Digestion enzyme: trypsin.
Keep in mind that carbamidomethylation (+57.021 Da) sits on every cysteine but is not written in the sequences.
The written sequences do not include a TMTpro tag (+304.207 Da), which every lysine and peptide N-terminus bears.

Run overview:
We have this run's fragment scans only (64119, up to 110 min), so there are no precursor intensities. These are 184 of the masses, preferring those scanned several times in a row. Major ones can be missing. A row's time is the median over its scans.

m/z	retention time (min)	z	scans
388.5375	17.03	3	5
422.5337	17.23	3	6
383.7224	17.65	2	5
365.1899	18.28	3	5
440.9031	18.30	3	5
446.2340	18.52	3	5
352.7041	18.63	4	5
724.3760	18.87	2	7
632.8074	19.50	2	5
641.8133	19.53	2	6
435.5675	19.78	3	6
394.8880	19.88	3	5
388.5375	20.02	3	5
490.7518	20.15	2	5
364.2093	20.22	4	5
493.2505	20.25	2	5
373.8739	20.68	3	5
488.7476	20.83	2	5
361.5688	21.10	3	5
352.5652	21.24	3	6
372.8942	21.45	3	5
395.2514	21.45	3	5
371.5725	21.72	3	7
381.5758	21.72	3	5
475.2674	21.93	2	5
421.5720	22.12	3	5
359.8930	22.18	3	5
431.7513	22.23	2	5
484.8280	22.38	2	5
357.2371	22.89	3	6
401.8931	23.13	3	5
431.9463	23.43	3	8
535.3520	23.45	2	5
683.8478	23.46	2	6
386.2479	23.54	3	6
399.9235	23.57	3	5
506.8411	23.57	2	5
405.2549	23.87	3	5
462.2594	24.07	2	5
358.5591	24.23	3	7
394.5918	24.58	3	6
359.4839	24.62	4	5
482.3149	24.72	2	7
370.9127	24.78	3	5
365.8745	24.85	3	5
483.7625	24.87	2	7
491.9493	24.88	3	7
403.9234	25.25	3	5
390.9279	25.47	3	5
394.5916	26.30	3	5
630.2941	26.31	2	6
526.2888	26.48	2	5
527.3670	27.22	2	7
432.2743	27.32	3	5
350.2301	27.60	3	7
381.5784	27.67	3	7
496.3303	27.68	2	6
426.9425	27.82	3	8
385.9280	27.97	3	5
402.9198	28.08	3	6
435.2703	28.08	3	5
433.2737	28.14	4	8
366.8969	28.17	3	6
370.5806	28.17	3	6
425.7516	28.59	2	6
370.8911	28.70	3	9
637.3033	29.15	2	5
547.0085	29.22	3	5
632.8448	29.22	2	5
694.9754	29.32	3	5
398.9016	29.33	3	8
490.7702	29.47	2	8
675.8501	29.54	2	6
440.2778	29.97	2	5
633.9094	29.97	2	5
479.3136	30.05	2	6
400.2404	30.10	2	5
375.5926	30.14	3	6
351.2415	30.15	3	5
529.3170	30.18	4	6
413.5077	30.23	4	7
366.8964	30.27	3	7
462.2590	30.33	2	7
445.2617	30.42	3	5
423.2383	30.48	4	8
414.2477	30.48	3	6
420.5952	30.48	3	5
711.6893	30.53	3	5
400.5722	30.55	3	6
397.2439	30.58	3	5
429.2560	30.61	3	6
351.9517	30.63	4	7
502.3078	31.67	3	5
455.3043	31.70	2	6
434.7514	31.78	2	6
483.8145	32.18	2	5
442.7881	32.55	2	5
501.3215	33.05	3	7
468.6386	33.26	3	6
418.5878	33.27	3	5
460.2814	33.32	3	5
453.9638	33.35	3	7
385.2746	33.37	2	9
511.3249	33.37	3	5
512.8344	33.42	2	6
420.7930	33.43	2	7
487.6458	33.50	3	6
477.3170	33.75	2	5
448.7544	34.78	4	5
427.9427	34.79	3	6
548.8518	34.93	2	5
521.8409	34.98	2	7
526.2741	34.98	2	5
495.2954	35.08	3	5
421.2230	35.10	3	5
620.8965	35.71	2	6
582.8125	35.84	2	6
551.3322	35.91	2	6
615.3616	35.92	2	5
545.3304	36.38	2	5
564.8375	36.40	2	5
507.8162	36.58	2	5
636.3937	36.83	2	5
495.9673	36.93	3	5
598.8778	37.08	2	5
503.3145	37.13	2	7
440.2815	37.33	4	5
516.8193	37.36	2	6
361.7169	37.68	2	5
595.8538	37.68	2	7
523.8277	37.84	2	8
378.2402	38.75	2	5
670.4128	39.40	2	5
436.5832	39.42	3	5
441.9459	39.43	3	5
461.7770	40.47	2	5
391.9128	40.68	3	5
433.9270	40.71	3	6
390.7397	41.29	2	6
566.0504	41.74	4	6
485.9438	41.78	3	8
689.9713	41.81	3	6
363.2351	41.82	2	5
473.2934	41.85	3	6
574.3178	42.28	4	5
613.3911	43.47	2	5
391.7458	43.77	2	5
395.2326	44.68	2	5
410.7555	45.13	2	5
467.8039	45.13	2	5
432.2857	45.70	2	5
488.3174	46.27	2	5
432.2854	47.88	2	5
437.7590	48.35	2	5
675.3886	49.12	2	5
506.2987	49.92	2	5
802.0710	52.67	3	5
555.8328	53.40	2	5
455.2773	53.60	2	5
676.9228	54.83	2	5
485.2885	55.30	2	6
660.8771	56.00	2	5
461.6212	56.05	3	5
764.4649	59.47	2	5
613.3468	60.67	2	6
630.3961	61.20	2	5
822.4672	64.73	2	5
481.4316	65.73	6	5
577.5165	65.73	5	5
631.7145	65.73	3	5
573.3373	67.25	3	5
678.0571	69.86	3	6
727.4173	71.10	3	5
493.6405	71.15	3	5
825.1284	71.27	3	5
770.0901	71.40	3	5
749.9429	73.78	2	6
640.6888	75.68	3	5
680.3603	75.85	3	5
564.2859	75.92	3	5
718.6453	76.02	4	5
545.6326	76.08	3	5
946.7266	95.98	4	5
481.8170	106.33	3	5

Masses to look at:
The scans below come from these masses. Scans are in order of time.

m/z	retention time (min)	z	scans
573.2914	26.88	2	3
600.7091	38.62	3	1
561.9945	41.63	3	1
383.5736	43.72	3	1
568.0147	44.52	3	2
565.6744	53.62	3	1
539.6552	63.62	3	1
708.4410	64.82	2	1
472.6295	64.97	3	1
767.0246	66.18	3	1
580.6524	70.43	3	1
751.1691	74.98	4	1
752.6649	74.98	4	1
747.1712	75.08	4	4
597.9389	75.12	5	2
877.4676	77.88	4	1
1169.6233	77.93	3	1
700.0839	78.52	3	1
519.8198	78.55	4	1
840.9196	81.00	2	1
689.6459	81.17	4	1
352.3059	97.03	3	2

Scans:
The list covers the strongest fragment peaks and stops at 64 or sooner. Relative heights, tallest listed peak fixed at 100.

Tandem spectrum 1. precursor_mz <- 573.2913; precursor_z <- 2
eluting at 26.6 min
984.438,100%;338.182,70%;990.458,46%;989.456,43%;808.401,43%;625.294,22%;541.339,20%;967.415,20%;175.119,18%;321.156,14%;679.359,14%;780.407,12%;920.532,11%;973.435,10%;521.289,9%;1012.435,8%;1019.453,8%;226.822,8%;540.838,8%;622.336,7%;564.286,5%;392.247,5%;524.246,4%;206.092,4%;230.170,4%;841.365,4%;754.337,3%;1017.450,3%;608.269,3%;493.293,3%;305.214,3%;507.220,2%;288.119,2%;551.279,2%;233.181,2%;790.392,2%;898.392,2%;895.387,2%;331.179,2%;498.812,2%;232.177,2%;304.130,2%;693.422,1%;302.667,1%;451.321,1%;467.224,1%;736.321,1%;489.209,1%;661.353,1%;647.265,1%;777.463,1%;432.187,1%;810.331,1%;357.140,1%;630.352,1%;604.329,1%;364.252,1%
First choice: SETGEYR 99%
Peak labels: 175.119 y1 | 338.182 y2 | 467.224 y3 | 524.246 y4 | 625.294 y5 | 754.337 y6 | 392.247 b1 | 521.289 b2 | 622.336 b3 | 679.359 b4 | 808.401 b5 | 321.156 y2-17 | 507.220 y4-17 | 608.269 y5-17 | 736.321 y6-18 | 604.329 b3-18 | 661.353 b4-18 | 790.392 b5-18 | 364.252 a1 | 493.293 a2 | 780.407 a5 | 564.286 precursor-18(2+) | 288.119 int. ETG | 305.214 cleaved tag

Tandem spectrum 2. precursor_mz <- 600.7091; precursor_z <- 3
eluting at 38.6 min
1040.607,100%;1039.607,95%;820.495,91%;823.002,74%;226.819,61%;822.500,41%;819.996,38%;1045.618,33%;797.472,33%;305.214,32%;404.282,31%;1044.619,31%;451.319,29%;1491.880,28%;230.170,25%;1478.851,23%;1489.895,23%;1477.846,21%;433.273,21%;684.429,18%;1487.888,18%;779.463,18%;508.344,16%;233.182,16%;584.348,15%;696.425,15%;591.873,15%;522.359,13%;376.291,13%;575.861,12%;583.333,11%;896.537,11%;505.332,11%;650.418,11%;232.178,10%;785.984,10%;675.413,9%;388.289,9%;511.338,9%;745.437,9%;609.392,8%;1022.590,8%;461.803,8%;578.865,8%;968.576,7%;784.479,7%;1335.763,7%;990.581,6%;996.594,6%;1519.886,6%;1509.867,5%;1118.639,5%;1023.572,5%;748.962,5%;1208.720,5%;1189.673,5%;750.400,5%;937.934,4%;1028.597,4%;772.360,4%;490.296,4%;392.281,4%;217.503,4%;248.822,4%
First choice: QGKVEQAK 90%
Peak labels: 451.319 y1 | 522.359 y2 | 650.418 y3 | 779.463 y4 | 684.429 y7(2+) | 433.273 b1 | 490.296 b2 | 461.803 b3(2+) | 511.338 b4(2+) | 575.861 b5(2+) | 675.413 b7(2+) | 505.332 y2-17 | 305.214 cleaved tag

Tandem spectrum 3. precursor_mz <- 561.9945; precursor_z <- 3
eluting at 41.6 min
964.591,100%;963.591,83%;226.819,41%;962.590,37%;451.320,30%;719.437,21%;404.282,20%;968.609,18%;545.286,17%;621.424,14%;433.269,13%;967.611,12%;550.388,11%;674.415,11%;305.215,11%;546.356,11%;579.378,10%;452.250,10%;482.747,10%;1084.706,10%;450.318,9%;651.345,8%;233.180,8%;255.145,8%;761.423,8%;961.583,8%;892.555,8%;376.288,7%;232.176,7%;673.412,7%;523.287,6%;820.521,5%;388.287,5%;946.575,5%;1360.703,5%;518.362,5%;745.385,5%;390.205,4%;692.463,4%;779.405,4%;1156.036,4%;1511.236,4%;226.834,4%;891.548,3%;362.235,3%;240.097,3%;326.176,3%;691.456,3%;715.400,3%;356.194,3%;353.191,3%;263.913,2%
First choice: M[+15.9949]AQQQGVAVK 90%
Peak labels: 451.320 y1 | 550.388 y2 | 621.424 y3 | 452.250 b1 | 523.287 b2 | 651.345 b3 | 779.405 b4 | 305.215 cleaved tag

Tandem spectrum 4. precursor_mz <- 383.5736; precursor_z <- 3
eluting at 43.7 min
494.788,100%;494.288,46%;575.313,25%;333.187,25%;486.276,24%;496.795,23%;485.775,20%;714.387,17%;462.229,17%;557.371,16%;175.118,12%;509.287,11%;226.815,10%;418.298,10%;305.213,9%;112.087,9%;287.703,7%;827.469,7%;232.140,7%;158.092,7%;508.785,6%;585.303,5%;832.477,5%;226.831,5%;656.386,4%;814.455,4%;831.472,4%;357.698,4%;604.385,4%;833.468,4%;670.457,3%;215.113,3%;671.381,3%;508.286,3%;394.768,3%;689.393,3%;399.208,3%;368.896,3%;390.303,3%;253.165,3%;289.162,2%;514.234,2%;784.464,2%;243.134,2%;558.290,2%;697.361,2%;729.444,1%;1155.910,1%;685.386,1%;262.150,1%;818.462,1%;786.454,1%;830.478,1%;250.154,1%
First choice: LRLETGR 98%
Peak labels: 175.118 y1 | 232.140 y2 | 333.187 y3 | 462.229 y4 | 575.313 y5 | 418.298 b1 | 287.703 b2(2+) | 158.092 y1-17 | 215.113 y2-17 | 558.290 y5-17 | 714.387 y6-17 | 357.698 y6-17(2+) | 557.371 b2-17 | 670.457 b3-17 | 390.303 a1 | 112.087 imm R-17 | 305.213 cleaved tag

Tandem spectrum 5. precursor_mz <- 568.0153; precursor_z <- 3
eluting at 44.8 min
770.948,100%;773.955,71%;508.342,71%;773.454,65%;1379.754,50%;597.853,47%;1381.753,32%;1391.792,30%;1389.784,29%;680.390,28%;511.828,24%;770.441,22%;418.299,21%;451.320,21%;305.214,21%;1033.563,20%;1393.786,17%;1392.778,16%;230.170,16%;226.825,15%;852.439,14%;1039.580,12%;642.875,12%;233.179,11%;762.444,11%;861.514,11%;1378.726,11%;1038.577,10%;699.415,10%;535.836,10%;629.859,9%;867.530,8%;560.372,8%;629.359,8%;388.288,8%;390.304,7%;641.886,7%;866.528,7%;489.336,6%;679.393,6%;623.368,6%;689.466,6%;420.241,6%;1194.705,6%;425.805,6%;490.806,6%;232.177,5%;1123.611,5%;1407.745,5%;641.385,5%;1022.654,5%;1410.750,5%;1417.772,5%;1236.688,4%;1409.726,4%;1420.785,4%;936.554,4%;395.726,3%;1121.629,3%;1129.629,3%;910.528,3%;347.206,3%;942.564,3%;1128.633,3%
First choice: LKGDGN[+0.9840]GK 99%
Peak labels: 451.320 y1 | 508.342 y2 | 623.368 y3 | 680.390 y4 | 852.439 y6 | 642.875 y7(2+) | 418.299 b1 | 425.805 b2(2+) | 1022.654 b4 | 511.828 b4(2+) | 1194.705 b6 | 597.853 b6(2+) | 390.304 a1 | 305.214 cleaved tag

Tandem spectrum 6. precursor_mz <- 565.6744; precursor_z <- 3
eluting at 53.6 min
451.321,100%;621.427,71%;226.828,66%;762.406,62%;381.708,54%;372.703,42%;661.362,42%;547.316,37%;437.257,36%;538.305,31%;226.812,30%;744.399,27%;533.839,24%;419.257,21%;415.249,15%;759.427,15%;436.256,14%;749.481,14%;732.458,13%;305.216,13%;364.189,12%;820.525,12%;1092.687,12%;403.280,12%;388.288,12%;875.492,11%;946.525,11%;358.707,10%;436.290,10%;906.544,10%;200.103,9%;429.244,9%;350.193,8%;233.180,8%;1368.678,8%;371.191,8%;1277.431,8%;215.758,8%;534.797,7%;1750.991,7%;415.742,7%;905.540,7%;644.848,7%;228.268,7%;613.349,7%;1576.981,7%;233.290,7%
First choice: NQNTIAQGLK 99%
Peak labels: 451.321 y1 | 621.427 y3 | 749.481 y4 | 820.525 y5 | 419.257 b1 | 547.316 b2 | 661.362 b3 | 762.406 b4 | 875.492 b5 | 946.525 b6 | 732.458 y4-17 | 744.399 b4-18 | 200.103 int. AQ | 305.216 cleaved tag

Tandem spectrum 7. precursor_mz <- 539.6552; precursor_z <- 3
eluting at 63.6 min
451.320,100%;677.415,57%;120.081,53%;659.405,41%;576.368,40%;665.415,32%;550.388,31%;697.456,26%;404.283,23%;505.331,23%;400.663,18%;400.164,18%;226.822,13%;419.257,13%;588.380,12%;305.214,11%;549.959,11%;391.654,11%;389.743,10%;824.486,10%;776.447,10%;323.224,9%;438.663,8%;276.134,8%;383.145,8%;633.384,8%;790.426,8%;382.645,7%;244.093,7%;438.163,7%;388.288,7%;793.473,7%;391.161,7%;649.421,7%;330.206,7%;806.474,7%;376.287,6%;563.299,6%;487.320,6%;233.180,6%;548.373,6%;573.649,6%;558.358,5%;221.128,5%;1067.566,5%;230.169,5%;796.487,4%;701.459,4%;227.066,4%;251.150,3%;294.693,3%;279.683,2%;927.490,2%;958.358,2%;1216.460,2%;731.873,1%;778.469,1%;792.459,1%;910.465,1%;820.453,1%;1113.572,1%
First choice: VTATFQDVK 99%
Peak labels: 451.320 y1 | 550.388 y2 | 665.415 y3 | 793.473 y4 | 404.283 b1 | 505.331 b2 | 576.368 b3 | 677.415 b4 | 824.486 b5 | 1067.566 b7 | 776.447 y4-17 | 487.320 b2-18 | 558.358 b3-18 | 659.405 b4-18 | 806.474 b5-18 | 376.287 a1 | 548.373 a3 | 649.421 a4 | 796.487 a5 | 244.093 int. QD | 276.134 int. FQ | 391.161 int. FQD | 120.081 imm F | 305.214 cleaved tag

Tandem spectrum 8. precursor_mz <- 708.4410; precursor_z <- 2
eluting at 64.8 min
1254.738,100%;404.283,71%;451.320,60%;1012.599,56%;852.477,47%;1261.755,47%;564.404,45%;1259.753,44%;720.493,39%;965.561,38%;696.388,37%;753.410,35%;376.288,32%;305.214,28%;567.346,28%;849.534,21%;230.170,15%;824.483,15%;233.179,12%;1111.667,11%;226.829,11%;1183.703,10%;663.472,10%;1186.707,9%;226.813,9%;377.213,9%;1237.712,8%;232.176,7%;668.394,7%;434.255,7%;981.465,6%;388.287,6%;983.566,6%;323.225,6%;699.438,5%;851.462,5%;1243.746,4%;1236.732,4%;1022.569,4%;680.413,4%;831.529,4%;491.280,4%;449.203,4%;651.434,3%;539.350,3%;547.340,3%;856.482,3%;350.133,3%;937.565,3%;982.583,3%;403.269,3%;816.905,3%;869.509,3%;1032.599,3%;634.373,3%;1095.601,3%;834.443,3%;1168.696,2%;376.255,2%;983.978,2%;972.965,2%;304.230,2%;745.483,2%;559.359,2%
First choice: VYEGVLK 99%
Peak labels: 451.320 y1 | 564.404 y2 | 663.472 y3 | 720.493 y4 | 849.534 y5 | 1012.599 y6 | 404.283 b1 | 567.346 b2 | 696.388 b3 | 753.410 b4 | 852.477 b5 | 965.561 b6 | 831.529 y5-18 | 376.288 a1 | 539.350 a2 | 668.394 a3 | 824.483 a5 | 937.565 a6 | 699.438 precursor-18(2+) | 350.133 int. YEG | 449.203 int. YEGV | 305.214 cleaved tag

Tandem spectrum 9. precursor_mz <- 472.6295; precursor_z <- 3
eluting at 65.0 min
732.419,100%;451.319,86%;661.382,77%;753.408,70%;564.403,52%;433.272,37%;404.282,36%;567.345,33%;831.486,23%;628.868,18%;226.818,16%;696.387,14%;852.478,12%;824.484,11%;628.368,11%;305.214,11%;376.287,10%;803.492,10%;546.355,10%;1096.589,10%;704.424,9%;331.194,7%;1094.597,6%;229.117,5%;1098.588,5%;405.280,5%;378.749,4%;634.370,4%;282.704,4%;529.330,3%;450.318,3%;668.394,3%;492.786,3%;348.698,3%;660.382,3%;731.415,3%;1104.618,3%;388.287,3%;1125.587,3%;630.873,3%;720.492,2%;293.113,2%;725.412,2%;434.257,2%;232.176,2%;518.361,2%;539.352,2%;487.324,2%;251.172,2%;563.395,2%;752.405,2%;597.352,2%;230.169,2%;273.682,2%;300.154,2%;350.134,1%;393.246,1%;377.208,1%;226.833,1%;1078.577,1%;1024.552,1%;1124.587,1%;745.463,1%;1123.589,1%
Same neutral mass as scan 8, in a different charge state and at about the same time. The peaks in common include that scan's b1, b2, b3, b4, b5, y1, y2 and y4.
First choice: VYEGVLK 99%
Peak labels: 451.319 y1 | 564.403 y2 | 282.704 y2(2+) | 720.492 y4 | 404.282 b1 | 567.345 b2 | 696.387 b3 | 753.408 b4 | 852.478 b5 | 376.287 a1 | 539.352 a2 | 668.394 a3 | 725.412 a4 | 824.484 a5 | 293.113 int. YE | 350.134 int. YEG | 305.214 cleaved tag

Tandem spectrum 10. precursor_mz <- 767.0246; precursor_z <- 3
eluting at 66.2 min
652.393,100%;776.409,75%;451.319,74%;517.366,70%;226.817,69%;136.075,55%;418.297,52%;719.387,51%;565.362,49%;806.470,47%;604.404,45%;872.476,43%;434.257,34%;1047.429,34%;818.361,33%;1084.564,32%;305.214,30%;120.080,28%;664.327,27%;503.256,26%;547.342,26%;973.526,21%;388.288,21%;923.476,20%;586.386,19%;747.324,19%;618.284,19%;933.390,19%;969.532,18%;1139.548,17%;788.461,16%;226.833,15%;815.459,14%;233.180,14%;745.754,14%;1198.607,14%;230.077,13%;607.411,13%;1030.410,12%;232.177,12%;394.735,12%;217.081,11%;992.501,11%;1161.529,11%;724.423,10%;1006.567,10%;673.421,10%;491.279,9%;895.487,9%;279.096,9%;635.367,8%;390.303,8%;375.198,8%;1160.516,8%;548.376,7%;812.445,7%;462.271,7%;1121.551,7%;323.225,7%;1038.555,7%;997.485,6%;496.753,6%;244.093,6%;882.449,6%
First choice: EIGN[+0.9840]GFSELNDAEDQAER 98%
Peak labels: 375.198 y3 | 503.256 y4 | 618.284 y5 | 747.324 y6 | 818.361 y7 | 933.390 y8 | 1047.429 y9 | 1160.516 y10 | 434.257 b1 | 547.342 b2 | 719.387 b4 | 776.409 b5 | 923.476 b6 | 1139.548 b8 | 1030.410 y9-17 | 992.501 b7-18 | 1121.551 b8-18 | 895.487 a6 | 230.077 int. GN[+0.9840]G | 120.080 imm F | 305.214 cleaved tag | 1161.529 y10 isotope

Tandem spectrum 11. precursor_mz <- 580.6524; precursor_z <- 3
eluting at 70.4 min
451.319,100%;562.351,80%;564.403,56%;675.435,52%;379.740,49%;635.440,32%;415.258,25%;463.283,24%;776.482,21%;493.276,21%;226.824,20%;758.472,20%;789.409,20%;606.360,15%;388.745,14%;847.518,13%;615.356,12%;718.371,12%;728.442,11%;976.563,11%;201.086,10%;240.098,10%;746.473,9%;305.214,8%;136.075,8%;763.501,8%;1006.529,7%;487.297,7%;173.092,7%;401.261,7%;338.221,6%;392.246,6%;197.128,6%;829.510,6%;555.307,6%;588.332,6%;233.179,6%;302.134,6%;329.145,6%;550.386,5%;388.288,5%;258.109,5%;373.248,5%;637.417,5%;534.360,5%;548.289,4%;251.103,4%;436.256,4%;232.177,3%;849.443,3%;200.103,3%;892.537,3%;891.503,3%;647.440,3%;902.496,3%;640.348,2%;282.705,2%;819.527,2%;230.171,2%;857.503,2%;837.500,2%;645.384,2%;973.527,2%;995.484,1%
First choice: MGLQN[+0.9840]YLQAQIR 85%
Peak labels: 487.297 y4 | 615.356 y5 | 728.442 y6 | 891.503 y7 | 1006.529 y8 | 436.256 b1 | 493.276 b2 | 606.360 b3 | 849.443 b5 | 995.484 b6-17 | 136.075 imm Y | 305.214 cleaved tag

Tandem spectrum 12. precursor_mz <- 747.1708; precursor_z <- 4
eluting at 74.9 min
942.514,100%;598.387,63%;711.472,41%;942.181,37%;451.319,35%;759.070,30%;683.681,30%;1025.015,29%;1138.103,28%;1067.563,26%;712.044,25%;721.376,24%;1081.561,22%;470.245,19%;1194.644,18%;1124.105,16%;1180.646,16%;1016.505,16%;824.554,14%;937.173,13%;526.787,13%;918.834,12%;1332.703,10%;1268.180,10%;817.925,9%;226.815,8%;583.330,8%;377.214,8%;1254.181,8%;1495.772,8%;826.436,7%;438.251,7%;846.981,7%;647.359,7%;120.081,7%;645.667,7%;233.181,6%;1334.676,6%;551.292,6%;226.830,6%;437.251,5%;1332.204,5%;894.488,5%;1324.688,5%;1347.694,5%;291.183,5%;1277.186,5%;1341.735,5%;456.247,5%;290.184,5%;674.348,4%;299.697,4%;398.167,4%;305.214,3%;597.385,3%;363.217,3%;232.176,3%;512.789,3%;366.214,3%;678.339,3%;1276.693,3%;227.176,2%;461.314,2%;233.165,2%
First choice: RYEGEIIQSDRPGENILLFK 99%
Peak labels: 451.319 y1 | 598.387 y2 | 299.697 y2(2+) | 711.472 y3 | 824.554 y4 | 846.981 y12(2+) | 461.314 b1 | 377.214 b3(2+) | 470.245 b5(2+) | 526.787 b6(2+) | 583.330 b7(2+) | 647.359 b8(2+) | 1495.772 b10 | 826.436 b11(2+) | 551.292 b11(3+) | 645.667 b14(3+) | 1025.015 b15(2+) | 683.681 b15(3+) | 1081.561 b16(2+) | 721.376 b16(3+) | 1138.103 b17(2+) | 759.070 b17(3+) | 1194.644 b18(2+) | 1268.180 b19(2+) | 291.183 y2-17(2+) | 1254.181 y19-18(2+) | 1276.693 b8-17 | 817.925 b11-17(2+) | 1016.505 b15-17(2+) | 227.176 int. II | 398.167 int. PGEN | 120.081 imm F | 305.214 cleaved tag

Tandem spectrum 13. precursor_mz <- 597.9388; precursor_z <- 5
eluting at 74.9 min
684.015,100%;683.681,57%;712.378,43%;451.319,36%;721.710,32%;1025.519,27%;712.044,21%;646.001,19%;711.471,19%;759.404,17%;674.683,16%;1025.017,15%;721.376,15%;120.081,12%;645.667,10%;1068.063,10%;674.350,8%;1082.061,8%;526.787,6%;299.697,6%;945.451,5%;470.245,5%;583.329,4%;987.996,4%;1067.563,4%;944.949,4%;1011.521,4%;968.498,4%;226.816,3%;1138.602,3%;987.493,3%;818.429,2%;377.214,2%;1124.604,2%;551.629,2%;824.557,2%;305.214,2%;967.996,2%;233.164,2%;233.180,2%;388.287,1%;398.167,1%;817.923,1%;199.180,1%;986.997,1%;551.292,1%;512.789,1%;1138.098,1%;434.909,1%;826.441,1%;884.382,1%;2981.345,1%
Same neutral mass as scan 12, in a different charge state and at about the same time. The peaks in common include scan 12's b15(2+), b15(3+), b16(3+), b17(2+), y1, y2(2+), y3 and y4.
First choice: RYEGEIIQSDRPGENILLFK 99%
Peak labels: 451.319 y1 | 299.697 y2(2+) | 711.471 y3 | 824.557 y4 | 377.214 b3(2+) | 470.245 b5(2+) | 526.787 b6(2+) | 583.329 b7(2+) | 826.441 b11(2+) | 551.292 b11(3+) | 967.996 b14(2+) | 645.667 b14(3+) | 1025.017 b15(2+) | 683.681 b15(3+) | 721.376 b16(3+) | 1138.098 b17(2+) | 817.923 b11-17(2+) | 398.167 int. PGEN | 120.081 imm F | 305.214 cleaved tag | 551.629 b11(3+) isotope | 646.001 b14(3+) isotope | 684.015 b15(3+) isotope | 721.710 b16(3+) isotope | 818.429 b11-17(2+) isotope | 968.498 b14(2+) isotope | 1025.519 b15(2+) isotope | 1138.602 b17(2+) isotope

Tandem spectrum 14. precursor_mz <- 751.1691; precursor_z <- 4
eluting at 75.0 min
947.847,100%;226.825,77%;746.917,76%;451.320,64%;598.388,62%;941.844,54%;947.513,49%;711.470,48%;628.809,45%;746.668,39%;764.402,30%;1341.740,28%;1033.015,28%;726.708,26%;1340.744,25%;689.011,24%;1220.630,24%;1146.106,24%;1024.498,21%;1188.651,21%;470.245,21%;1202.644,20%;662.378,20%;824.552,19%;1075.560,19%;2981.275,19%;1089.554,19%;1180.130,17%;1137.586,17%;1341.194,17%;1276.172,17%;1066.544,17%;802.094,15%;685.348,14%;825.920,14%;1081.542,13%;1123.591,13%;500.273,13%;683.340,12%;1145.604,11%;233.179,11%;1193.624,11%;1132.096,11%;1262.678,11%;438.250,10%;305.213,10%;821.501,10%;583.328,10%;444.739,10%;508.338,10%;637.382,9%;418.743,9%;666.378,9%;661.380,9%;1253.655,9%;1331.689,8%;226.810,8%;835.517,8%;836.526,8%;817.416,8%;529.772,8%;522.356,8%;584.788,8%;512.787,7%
First choice: RYEGEIIQSDRP[+15.9949]GENILLFK 35%
Peak labels: 451.320 y1 | 598.388 y2 | 711.470 y3 | 824.552 y4 | 470.245 b5(2+) | 583.328 b7(2+) | 1033.015 b15(2+) | 689.011 b15(3+) | 1089.554 b16(2+) | 726.708 b16(3+) | 1146.106 b17(2+) | 764.402 b17(3+) | 1202.644 b18(2+) | 802.094 b18(3+) | 1276.172 b19(2+) | 1262.678 y19-17(2+) | 1024.498 b15-17(2+) | 1137.586 b17-17(2+) | 1193.624 b18-18(2+) | 746.668 precursor-18(4+) | 746.917 precursor-17(4+) | 305.213 cleaved tag

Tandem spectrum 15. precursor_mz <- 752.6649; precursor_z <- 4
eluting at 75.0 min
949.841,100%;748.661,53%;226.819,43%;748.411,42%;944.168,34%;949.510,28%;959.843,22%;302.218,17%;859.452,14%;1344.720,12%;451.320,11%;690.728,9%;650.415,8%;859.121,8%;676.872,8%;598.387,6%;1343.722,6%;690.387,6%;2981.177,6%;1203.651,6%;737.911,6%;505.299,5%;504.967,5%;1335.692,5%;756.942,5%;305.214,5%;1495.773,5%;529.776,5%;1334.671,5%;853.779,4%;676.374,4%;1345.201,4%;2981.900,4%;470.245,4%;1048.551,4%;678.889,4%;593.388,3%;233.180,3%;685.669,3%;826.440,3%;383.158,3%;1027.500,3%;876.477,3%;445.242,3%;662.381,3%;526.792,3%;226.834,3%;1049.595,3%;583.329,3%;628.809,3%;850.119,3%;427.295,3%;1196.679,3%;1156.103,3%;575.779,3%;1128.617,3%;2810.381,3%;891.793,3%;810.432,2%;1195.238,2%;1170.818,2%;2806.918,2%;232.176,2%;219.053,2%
First choice: RYEGEIIQSDRPGENILLFK and a sodium ion in place of a proton (+21.982 Da), position not fixed by the fragments 40%
Peak labels: 451.320 y1 | 598.387 y2 | 678.889 y9(2+) | 756.942 y10(2+) | 504.967 y10(3+) | 690.387 y15(3+) | 810.432 b4 | 470.245 b5(2+) | 526.792 b6(2+) | 583.329 b7(2+) | 1495.773 b10 | 826.440 b11(2+) | 1027.500 b15-17(2+) | 748.411 precursor-17(4+) | 305.214 cleaved tag | 505.299 y10(3+) isotope | 690.728 y15(3+) isotope | 748.661 precursor-17(4+) isotope

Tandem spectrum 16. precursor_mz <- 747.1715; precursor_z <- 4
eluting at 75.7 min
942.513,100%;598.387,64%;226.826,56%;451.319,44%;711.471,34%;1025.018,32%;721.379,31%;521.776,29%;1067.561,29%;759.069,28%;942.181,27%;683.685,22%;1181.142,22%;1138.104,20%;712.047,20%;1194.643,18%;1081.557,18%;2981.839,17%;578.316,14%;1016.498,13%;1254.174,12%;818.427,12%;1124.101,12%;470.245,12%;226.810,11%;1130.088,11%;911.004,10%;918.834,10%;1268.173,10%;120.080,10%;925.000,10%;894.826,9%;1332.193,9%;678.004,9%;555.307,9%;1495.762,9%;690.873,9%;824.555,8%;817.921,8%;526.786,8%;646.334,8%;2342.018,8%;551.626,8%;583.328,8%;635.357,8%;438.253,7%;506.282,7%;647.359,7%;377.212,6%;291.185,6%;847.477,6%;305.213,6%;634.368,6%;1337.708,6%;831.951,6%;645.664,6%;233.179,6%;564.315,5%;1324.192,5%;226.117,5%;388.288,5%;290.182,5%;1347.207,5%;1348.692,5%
The same neutral mass as scan 13, at another charge. Shared peaks include scan 13's b14(3+), b15(2+), b15(3+), b16(3+), b17(2+), y1, y3 and y4.
First choice: RYEGEIIQSDRPGENILLFK 99%
Peak labels: 451.319 y1 | 598.387 y2 | 711.471 y3 | 824.555 y4 | 911.004 y13(2+) | 377.212 b3(2+) | 470.245 b5(2+) | 526.786 b6(2+) | 583.328 b7(2+) | 647.359 b8(2+) | 690.873 b9(2+) | 1495.762 b10 | 645.664 b14(3+) | 1025.018 b15(2+) | 683.685 b15(3+) | 1081.557 b16(2+) | 721.379 b16(3+) | 1138.104 b17(2+) | 759.069 b17(3+) | 1194.643 b18(2+) | 1268.173 b19(2+) | 291.185 y2-17(2+) | 1254.174 y19-18(2+) | 817.921 b11-17(2+) | 1016.498 b15-17(2+) | 120.080 imm F | 305.213 cleaved tag | 818.427 b11-17(2+) isotope

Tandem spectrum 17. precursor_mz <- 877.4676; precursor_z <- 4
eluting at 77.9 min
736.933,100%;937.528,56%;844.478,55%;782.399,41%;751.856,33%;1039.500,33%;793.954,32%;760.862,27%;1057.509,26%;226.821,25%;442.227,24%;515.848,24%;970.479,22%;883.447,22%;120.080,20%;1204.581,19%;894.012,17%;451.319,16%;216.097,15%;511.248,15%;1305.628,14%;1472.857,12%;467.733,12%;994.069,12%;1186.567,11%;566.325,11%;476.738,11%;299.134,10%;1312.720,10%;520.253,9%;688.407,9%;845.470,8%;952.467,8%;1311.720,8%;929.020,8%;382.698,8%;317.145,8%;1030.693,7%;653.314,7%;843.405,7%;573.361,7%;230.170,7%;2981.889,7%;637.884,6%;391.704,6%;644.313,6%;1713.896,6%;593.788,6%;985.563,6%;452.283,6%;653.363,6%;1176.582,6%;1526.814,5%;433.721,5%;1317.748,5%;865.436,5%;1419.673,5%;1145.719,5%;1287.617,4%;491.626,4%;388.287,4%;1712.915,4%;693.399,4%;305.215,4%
First choice: FNSETSSFTNTISVTNPTEDFKK 99%
Peak labels: 451.319 y1 | 1030.693 y3 | 515.848 y3(2+) | 1145.719 y4 | 573.361 y4(2+) | 637.884 y5(2+) | 688.407 y6(2+) | 1472.857 y7 | 736.933 y7(2+) | 491.626 y7(3+) | 793.954 y8(2+) | 844.478 y9(2+) | 894.012 y10(2+) | 937.528 y11(2+) | 994.069 y12(2+) | 452.283 b1 | 566.325 b2 | 653.363 b3 | 782.399 b4 | 883.447 b5 | 970.479 b6 | 1057.509 b7 | 1204.581 b8 | 1305.628 b9 | 1419.673 b10 | 929.020 y11-17(2+) | 985.563 y12-17(2+) | 865.436 b5-18 | 952.467 b6-18 | 1039.500 b7-18 | 1186.567 b8-18 | 1287.617 b9-18 | 1176.582 a8 | 216.097 int. TN | 299.134 int. TNT-18 | 317.145 int. TNT | 120.080 imm F | 305.215 cleaved tag

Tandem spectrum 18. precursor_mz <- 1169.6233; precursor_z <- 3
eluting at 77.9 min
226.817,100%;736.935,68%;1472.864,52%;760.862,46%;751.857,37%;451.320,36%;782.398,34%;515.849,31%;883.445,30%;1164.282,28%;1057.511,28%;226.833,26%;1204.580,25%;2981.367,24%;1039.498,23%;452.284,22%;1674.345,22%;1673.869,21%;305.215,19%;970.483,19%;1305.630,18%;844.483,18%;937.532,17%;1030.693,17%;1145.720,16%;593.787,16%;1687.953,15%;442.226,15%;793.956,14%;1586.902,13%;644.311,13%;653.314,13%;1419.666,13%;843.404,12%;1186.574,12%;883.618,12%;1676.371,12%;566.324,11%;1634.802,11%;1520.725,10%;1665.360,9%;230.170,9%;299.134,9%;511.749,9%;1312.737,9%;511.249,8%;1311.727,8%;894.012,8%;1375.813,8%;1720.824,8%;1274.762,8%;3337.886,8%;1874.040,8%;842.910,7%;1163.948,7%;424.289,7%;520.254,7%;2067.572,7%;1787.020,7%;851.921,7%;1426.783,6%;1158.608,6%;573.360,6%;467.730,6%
Same neutral mass as scan 17, at another charge and at about the same time. The peaks in common include that scan's y4, y4(2+), y7, y7(2+), y8(2+), y9(2+), y10(2+) and y11(2+).
First choice: FNSETSSFTNTISVTNPTEDFKK 99%
Peak labels: 451.320 y1 | 883.618 y2 | 1030.693 y3 | 515.849 y3(2+) | 1145.720 y4 | 573.360 y4(2+) | 1274.762 y5 | 1375.813 y6 | 1472.864 y7 | 736.935 y7(2+) | 1586.902 y8 | 793.956 y8(2+) | 1687.953 y9 | 844.483 y9(2+) | 1787.020 y10 | 894.012 y10(2+) | 1874.040 y11 | 937.532 y11(2+) | 452.284 b1 | 566.324 b2 | 782.398 b4 | 883.445 b5 | 970.483 b6 | 1057.511 b7 | 1204.580 b8 | 1305.630 b9 | 1419.666 b10 | 1520.725 b11 | 1720.824 b13 | 1039.498 b7-18 | 1186.574 b8-18 | 424.289 a1 | 1163.948 precursor-17(3+) | 305.215 cleaved tag | 1164.282 precursor-17(3+) isotope

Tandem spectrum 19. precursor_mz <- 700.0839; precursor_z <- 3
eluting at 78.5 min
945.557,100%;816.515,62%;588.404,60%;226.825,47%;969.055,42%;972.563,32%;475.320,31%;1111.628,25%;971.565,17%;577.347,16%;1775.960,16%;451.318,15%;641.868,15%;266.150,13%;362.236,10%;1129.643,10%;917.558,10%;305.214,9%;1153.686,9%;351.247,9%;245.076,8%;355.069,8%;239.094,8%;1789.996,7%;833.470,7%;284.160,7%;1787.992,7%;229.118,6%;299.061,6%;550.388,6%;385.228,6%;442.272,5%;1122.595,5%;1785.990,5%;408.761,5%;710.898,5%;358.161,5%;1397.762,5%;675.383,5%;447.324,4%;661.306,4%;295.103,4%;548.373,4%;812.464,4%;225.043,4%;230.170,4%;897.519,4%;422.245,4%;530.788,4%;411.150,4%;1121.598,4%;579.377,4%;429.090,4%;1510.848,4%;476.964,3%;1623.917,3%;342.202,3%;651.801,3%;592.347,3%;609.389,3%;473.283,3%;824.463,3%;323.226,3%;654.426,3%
First choice: no reliable match

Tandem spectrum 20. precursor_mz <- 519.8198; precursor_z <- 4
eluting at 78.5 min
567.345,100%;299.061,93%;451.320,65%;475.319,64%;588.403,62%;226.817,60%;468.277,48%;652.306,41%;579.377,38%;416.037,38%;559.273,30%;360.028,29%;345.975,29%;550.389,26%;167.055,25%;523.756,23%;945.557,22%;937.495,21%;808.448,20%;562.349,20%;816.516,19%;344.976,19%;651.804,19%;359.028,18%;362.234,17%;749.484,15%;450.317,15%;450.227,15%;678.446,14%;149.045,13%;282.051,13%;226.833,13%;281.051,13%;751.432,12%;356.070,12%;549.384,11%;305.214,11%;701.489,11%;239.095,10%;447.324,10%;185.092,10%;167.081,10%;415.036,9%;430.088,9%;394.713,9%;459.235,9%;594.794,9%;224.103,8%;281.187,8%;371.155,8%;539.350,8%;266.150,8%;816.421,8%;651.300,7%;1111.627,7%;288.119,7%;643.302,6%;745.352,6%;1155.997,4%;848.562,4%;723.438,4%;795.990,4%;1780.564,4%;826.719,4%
First choice: GIILDEPSVVAVQK 99%
Peak labels: 451.320 y1 | 579.377 y2 | 678.446 y3 | 749.484 y4 | 362.234 b1 | 475.319 b2 | 588.403 b3 | 701.489 b4 | 816.516 b5 | 945.557 b6 | 562.349 y2-17 | 1111.627 b8-18 | 447.324 a2 | 305.214 cleaved tag

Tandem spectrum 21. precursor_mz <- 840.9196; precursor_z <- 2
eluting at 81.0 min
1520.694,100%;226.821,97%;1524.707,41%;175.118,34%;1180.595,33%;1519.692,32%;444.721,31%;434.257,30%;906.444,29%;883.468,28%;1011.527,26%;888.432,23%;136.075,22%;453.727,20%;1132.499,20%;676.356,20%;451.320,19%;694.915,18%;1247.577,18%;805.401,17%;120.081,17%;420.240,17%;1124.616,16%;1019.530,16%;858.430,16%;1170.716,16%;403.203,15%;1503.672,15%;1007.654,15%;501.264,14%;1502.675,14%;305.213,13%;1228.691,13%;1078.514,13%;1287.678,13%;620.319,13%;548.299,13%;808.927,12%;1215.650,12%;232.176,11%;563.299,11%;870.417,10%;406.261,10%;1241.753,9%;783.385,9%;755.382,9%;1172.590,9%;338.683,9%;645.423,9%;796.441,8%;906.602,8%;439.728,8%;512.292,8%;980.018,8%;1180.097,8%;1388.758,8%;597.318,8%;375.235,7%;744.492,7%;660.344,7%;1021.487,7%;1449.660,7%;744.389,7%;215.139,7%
First choice: EYFNYGWLER 80% / EYFNYGWIER 15%
These differ only by I and L, which have the same mass.
Peak labels (best match): 175.118 y1 | 660.344 y5 | 1247.577 y9 | 434.257 b1 | 597.318 b2 | 744.389 b3 | 858.430 b4 | 1021.487 b5 | 1078.514 b6 | 805.401 y6-18 | 403.203 y6-18(2+) | 406.261 a1 | 120.081 imm F | 136.075 imm Y | 305.213 cleaved tag

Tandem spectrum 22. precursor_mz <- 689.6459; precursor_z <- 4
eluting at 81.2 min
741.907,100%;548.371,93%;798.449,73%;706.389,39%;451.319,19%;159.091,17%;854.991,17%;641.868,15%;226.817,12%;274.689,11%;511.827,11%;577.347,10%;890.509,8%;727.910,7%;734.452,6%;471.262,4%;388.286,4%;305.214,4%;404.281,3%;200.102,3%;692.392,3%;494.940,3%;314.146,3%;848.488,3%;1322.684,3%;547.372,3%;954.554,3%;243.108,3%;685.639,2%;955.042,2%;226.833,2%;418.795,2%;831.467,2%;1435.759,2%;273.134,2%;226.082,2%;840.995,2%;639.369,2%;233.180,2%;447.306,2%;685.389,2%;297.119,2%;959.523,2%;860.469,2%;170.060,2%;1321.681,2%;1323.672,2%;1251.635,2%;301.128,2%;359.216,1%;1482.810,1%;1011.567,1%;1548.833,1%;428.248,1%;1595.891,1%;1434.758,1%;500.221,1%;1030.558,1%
First choice: VKGEMEEALIAQNWPK 99%
Peak labels: 451.319 y1 | 548.371 y2 | 274.689 y2(2+) | 734.452 y3 | 848.488 y4 | 404.281 b1 | 418.795 b2(2+) | 447.306 b3(2+) | 511.827 b4(2+) | 577.347 b5(2+) | 641.868 b6(2+) | 706.389 b7(2+) | 1482.810 b8 | 741.907 b8(2+) | 1595.891 b9 | 798.449 b9(2+) | 854.991 b10(2+) | 890.509 b11(2+) | 1011.567 b13(2+) | 359.216 y3-17(2+) | 831.467 y4-17 | 959.523 y5-17 | 1030.558 y6-17 | 685.389 precursor-17(4+) | 200.102 int. AQ | 243.108 int. QN | 273.134 int. NW-28 | 301.128 int. NW | 314.146 int. AQN | 500.221 int. AQNW | 159.091 imm W | 305.214 cleaved tag | 685.639 precursor-17(4+) isotope

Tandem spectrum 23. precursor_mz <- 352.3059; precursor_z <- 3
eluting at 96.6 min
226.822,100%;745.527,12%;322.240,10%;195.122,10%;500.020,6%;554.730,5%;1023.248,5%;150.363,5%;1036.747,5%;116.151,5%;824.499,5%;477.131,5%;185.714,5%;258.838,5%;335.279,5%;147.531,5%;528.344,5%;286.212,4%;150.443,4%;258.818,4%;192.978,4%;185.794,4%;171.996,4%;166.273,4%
First choice: not identified

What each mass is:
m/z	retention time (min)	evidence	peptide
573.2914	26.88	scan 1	SETGEYR
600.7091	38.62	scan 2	QGKVEQAK
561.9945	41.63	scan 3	M[+15.9949]AQQQGVAVK
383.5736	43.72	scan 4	LRLETGR
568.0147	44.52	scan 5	LKGDGN[+0.9840]GK
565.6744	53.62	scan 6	NQNTIAQGLK
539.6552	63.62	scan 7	VTATFQDVK
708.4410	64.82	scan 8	VYEGVLK
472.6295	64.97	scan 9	VYEGVLK
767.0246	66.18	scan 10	EIGN[+0.9840]GFSELNDAEDQAER
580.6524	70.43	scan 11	MGLQN[+0.9840]YLQAQIR
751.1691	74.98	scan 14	RYEGEIIQSDRP[+15.9949]GENILLFK (only a guess)
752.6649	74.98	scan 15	RYEGEIIQSDRPGENILLFK + a sodium ion in place of a proton (+21.982 Da) (site open) (only a guess)
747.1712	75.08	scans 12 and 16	RYEGEIIQSDRPGENILLFK
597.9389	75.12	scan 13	RYEGEIIQSDRPGENILLFK
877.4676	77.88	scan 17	FNSETSSFTNTISVTNPTEDFKK
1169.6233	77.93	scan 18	FNSETSSFTNTISVTNPTEDFKK
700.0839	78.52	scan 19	unassigned
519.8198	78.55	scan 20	GIILDEPSVVAVQK
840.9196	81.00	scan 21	EYFNYGWLER (I or L uncertain)
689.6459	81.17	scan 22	VKGEMEEALIAQNWPK
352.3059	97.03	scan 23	unassigned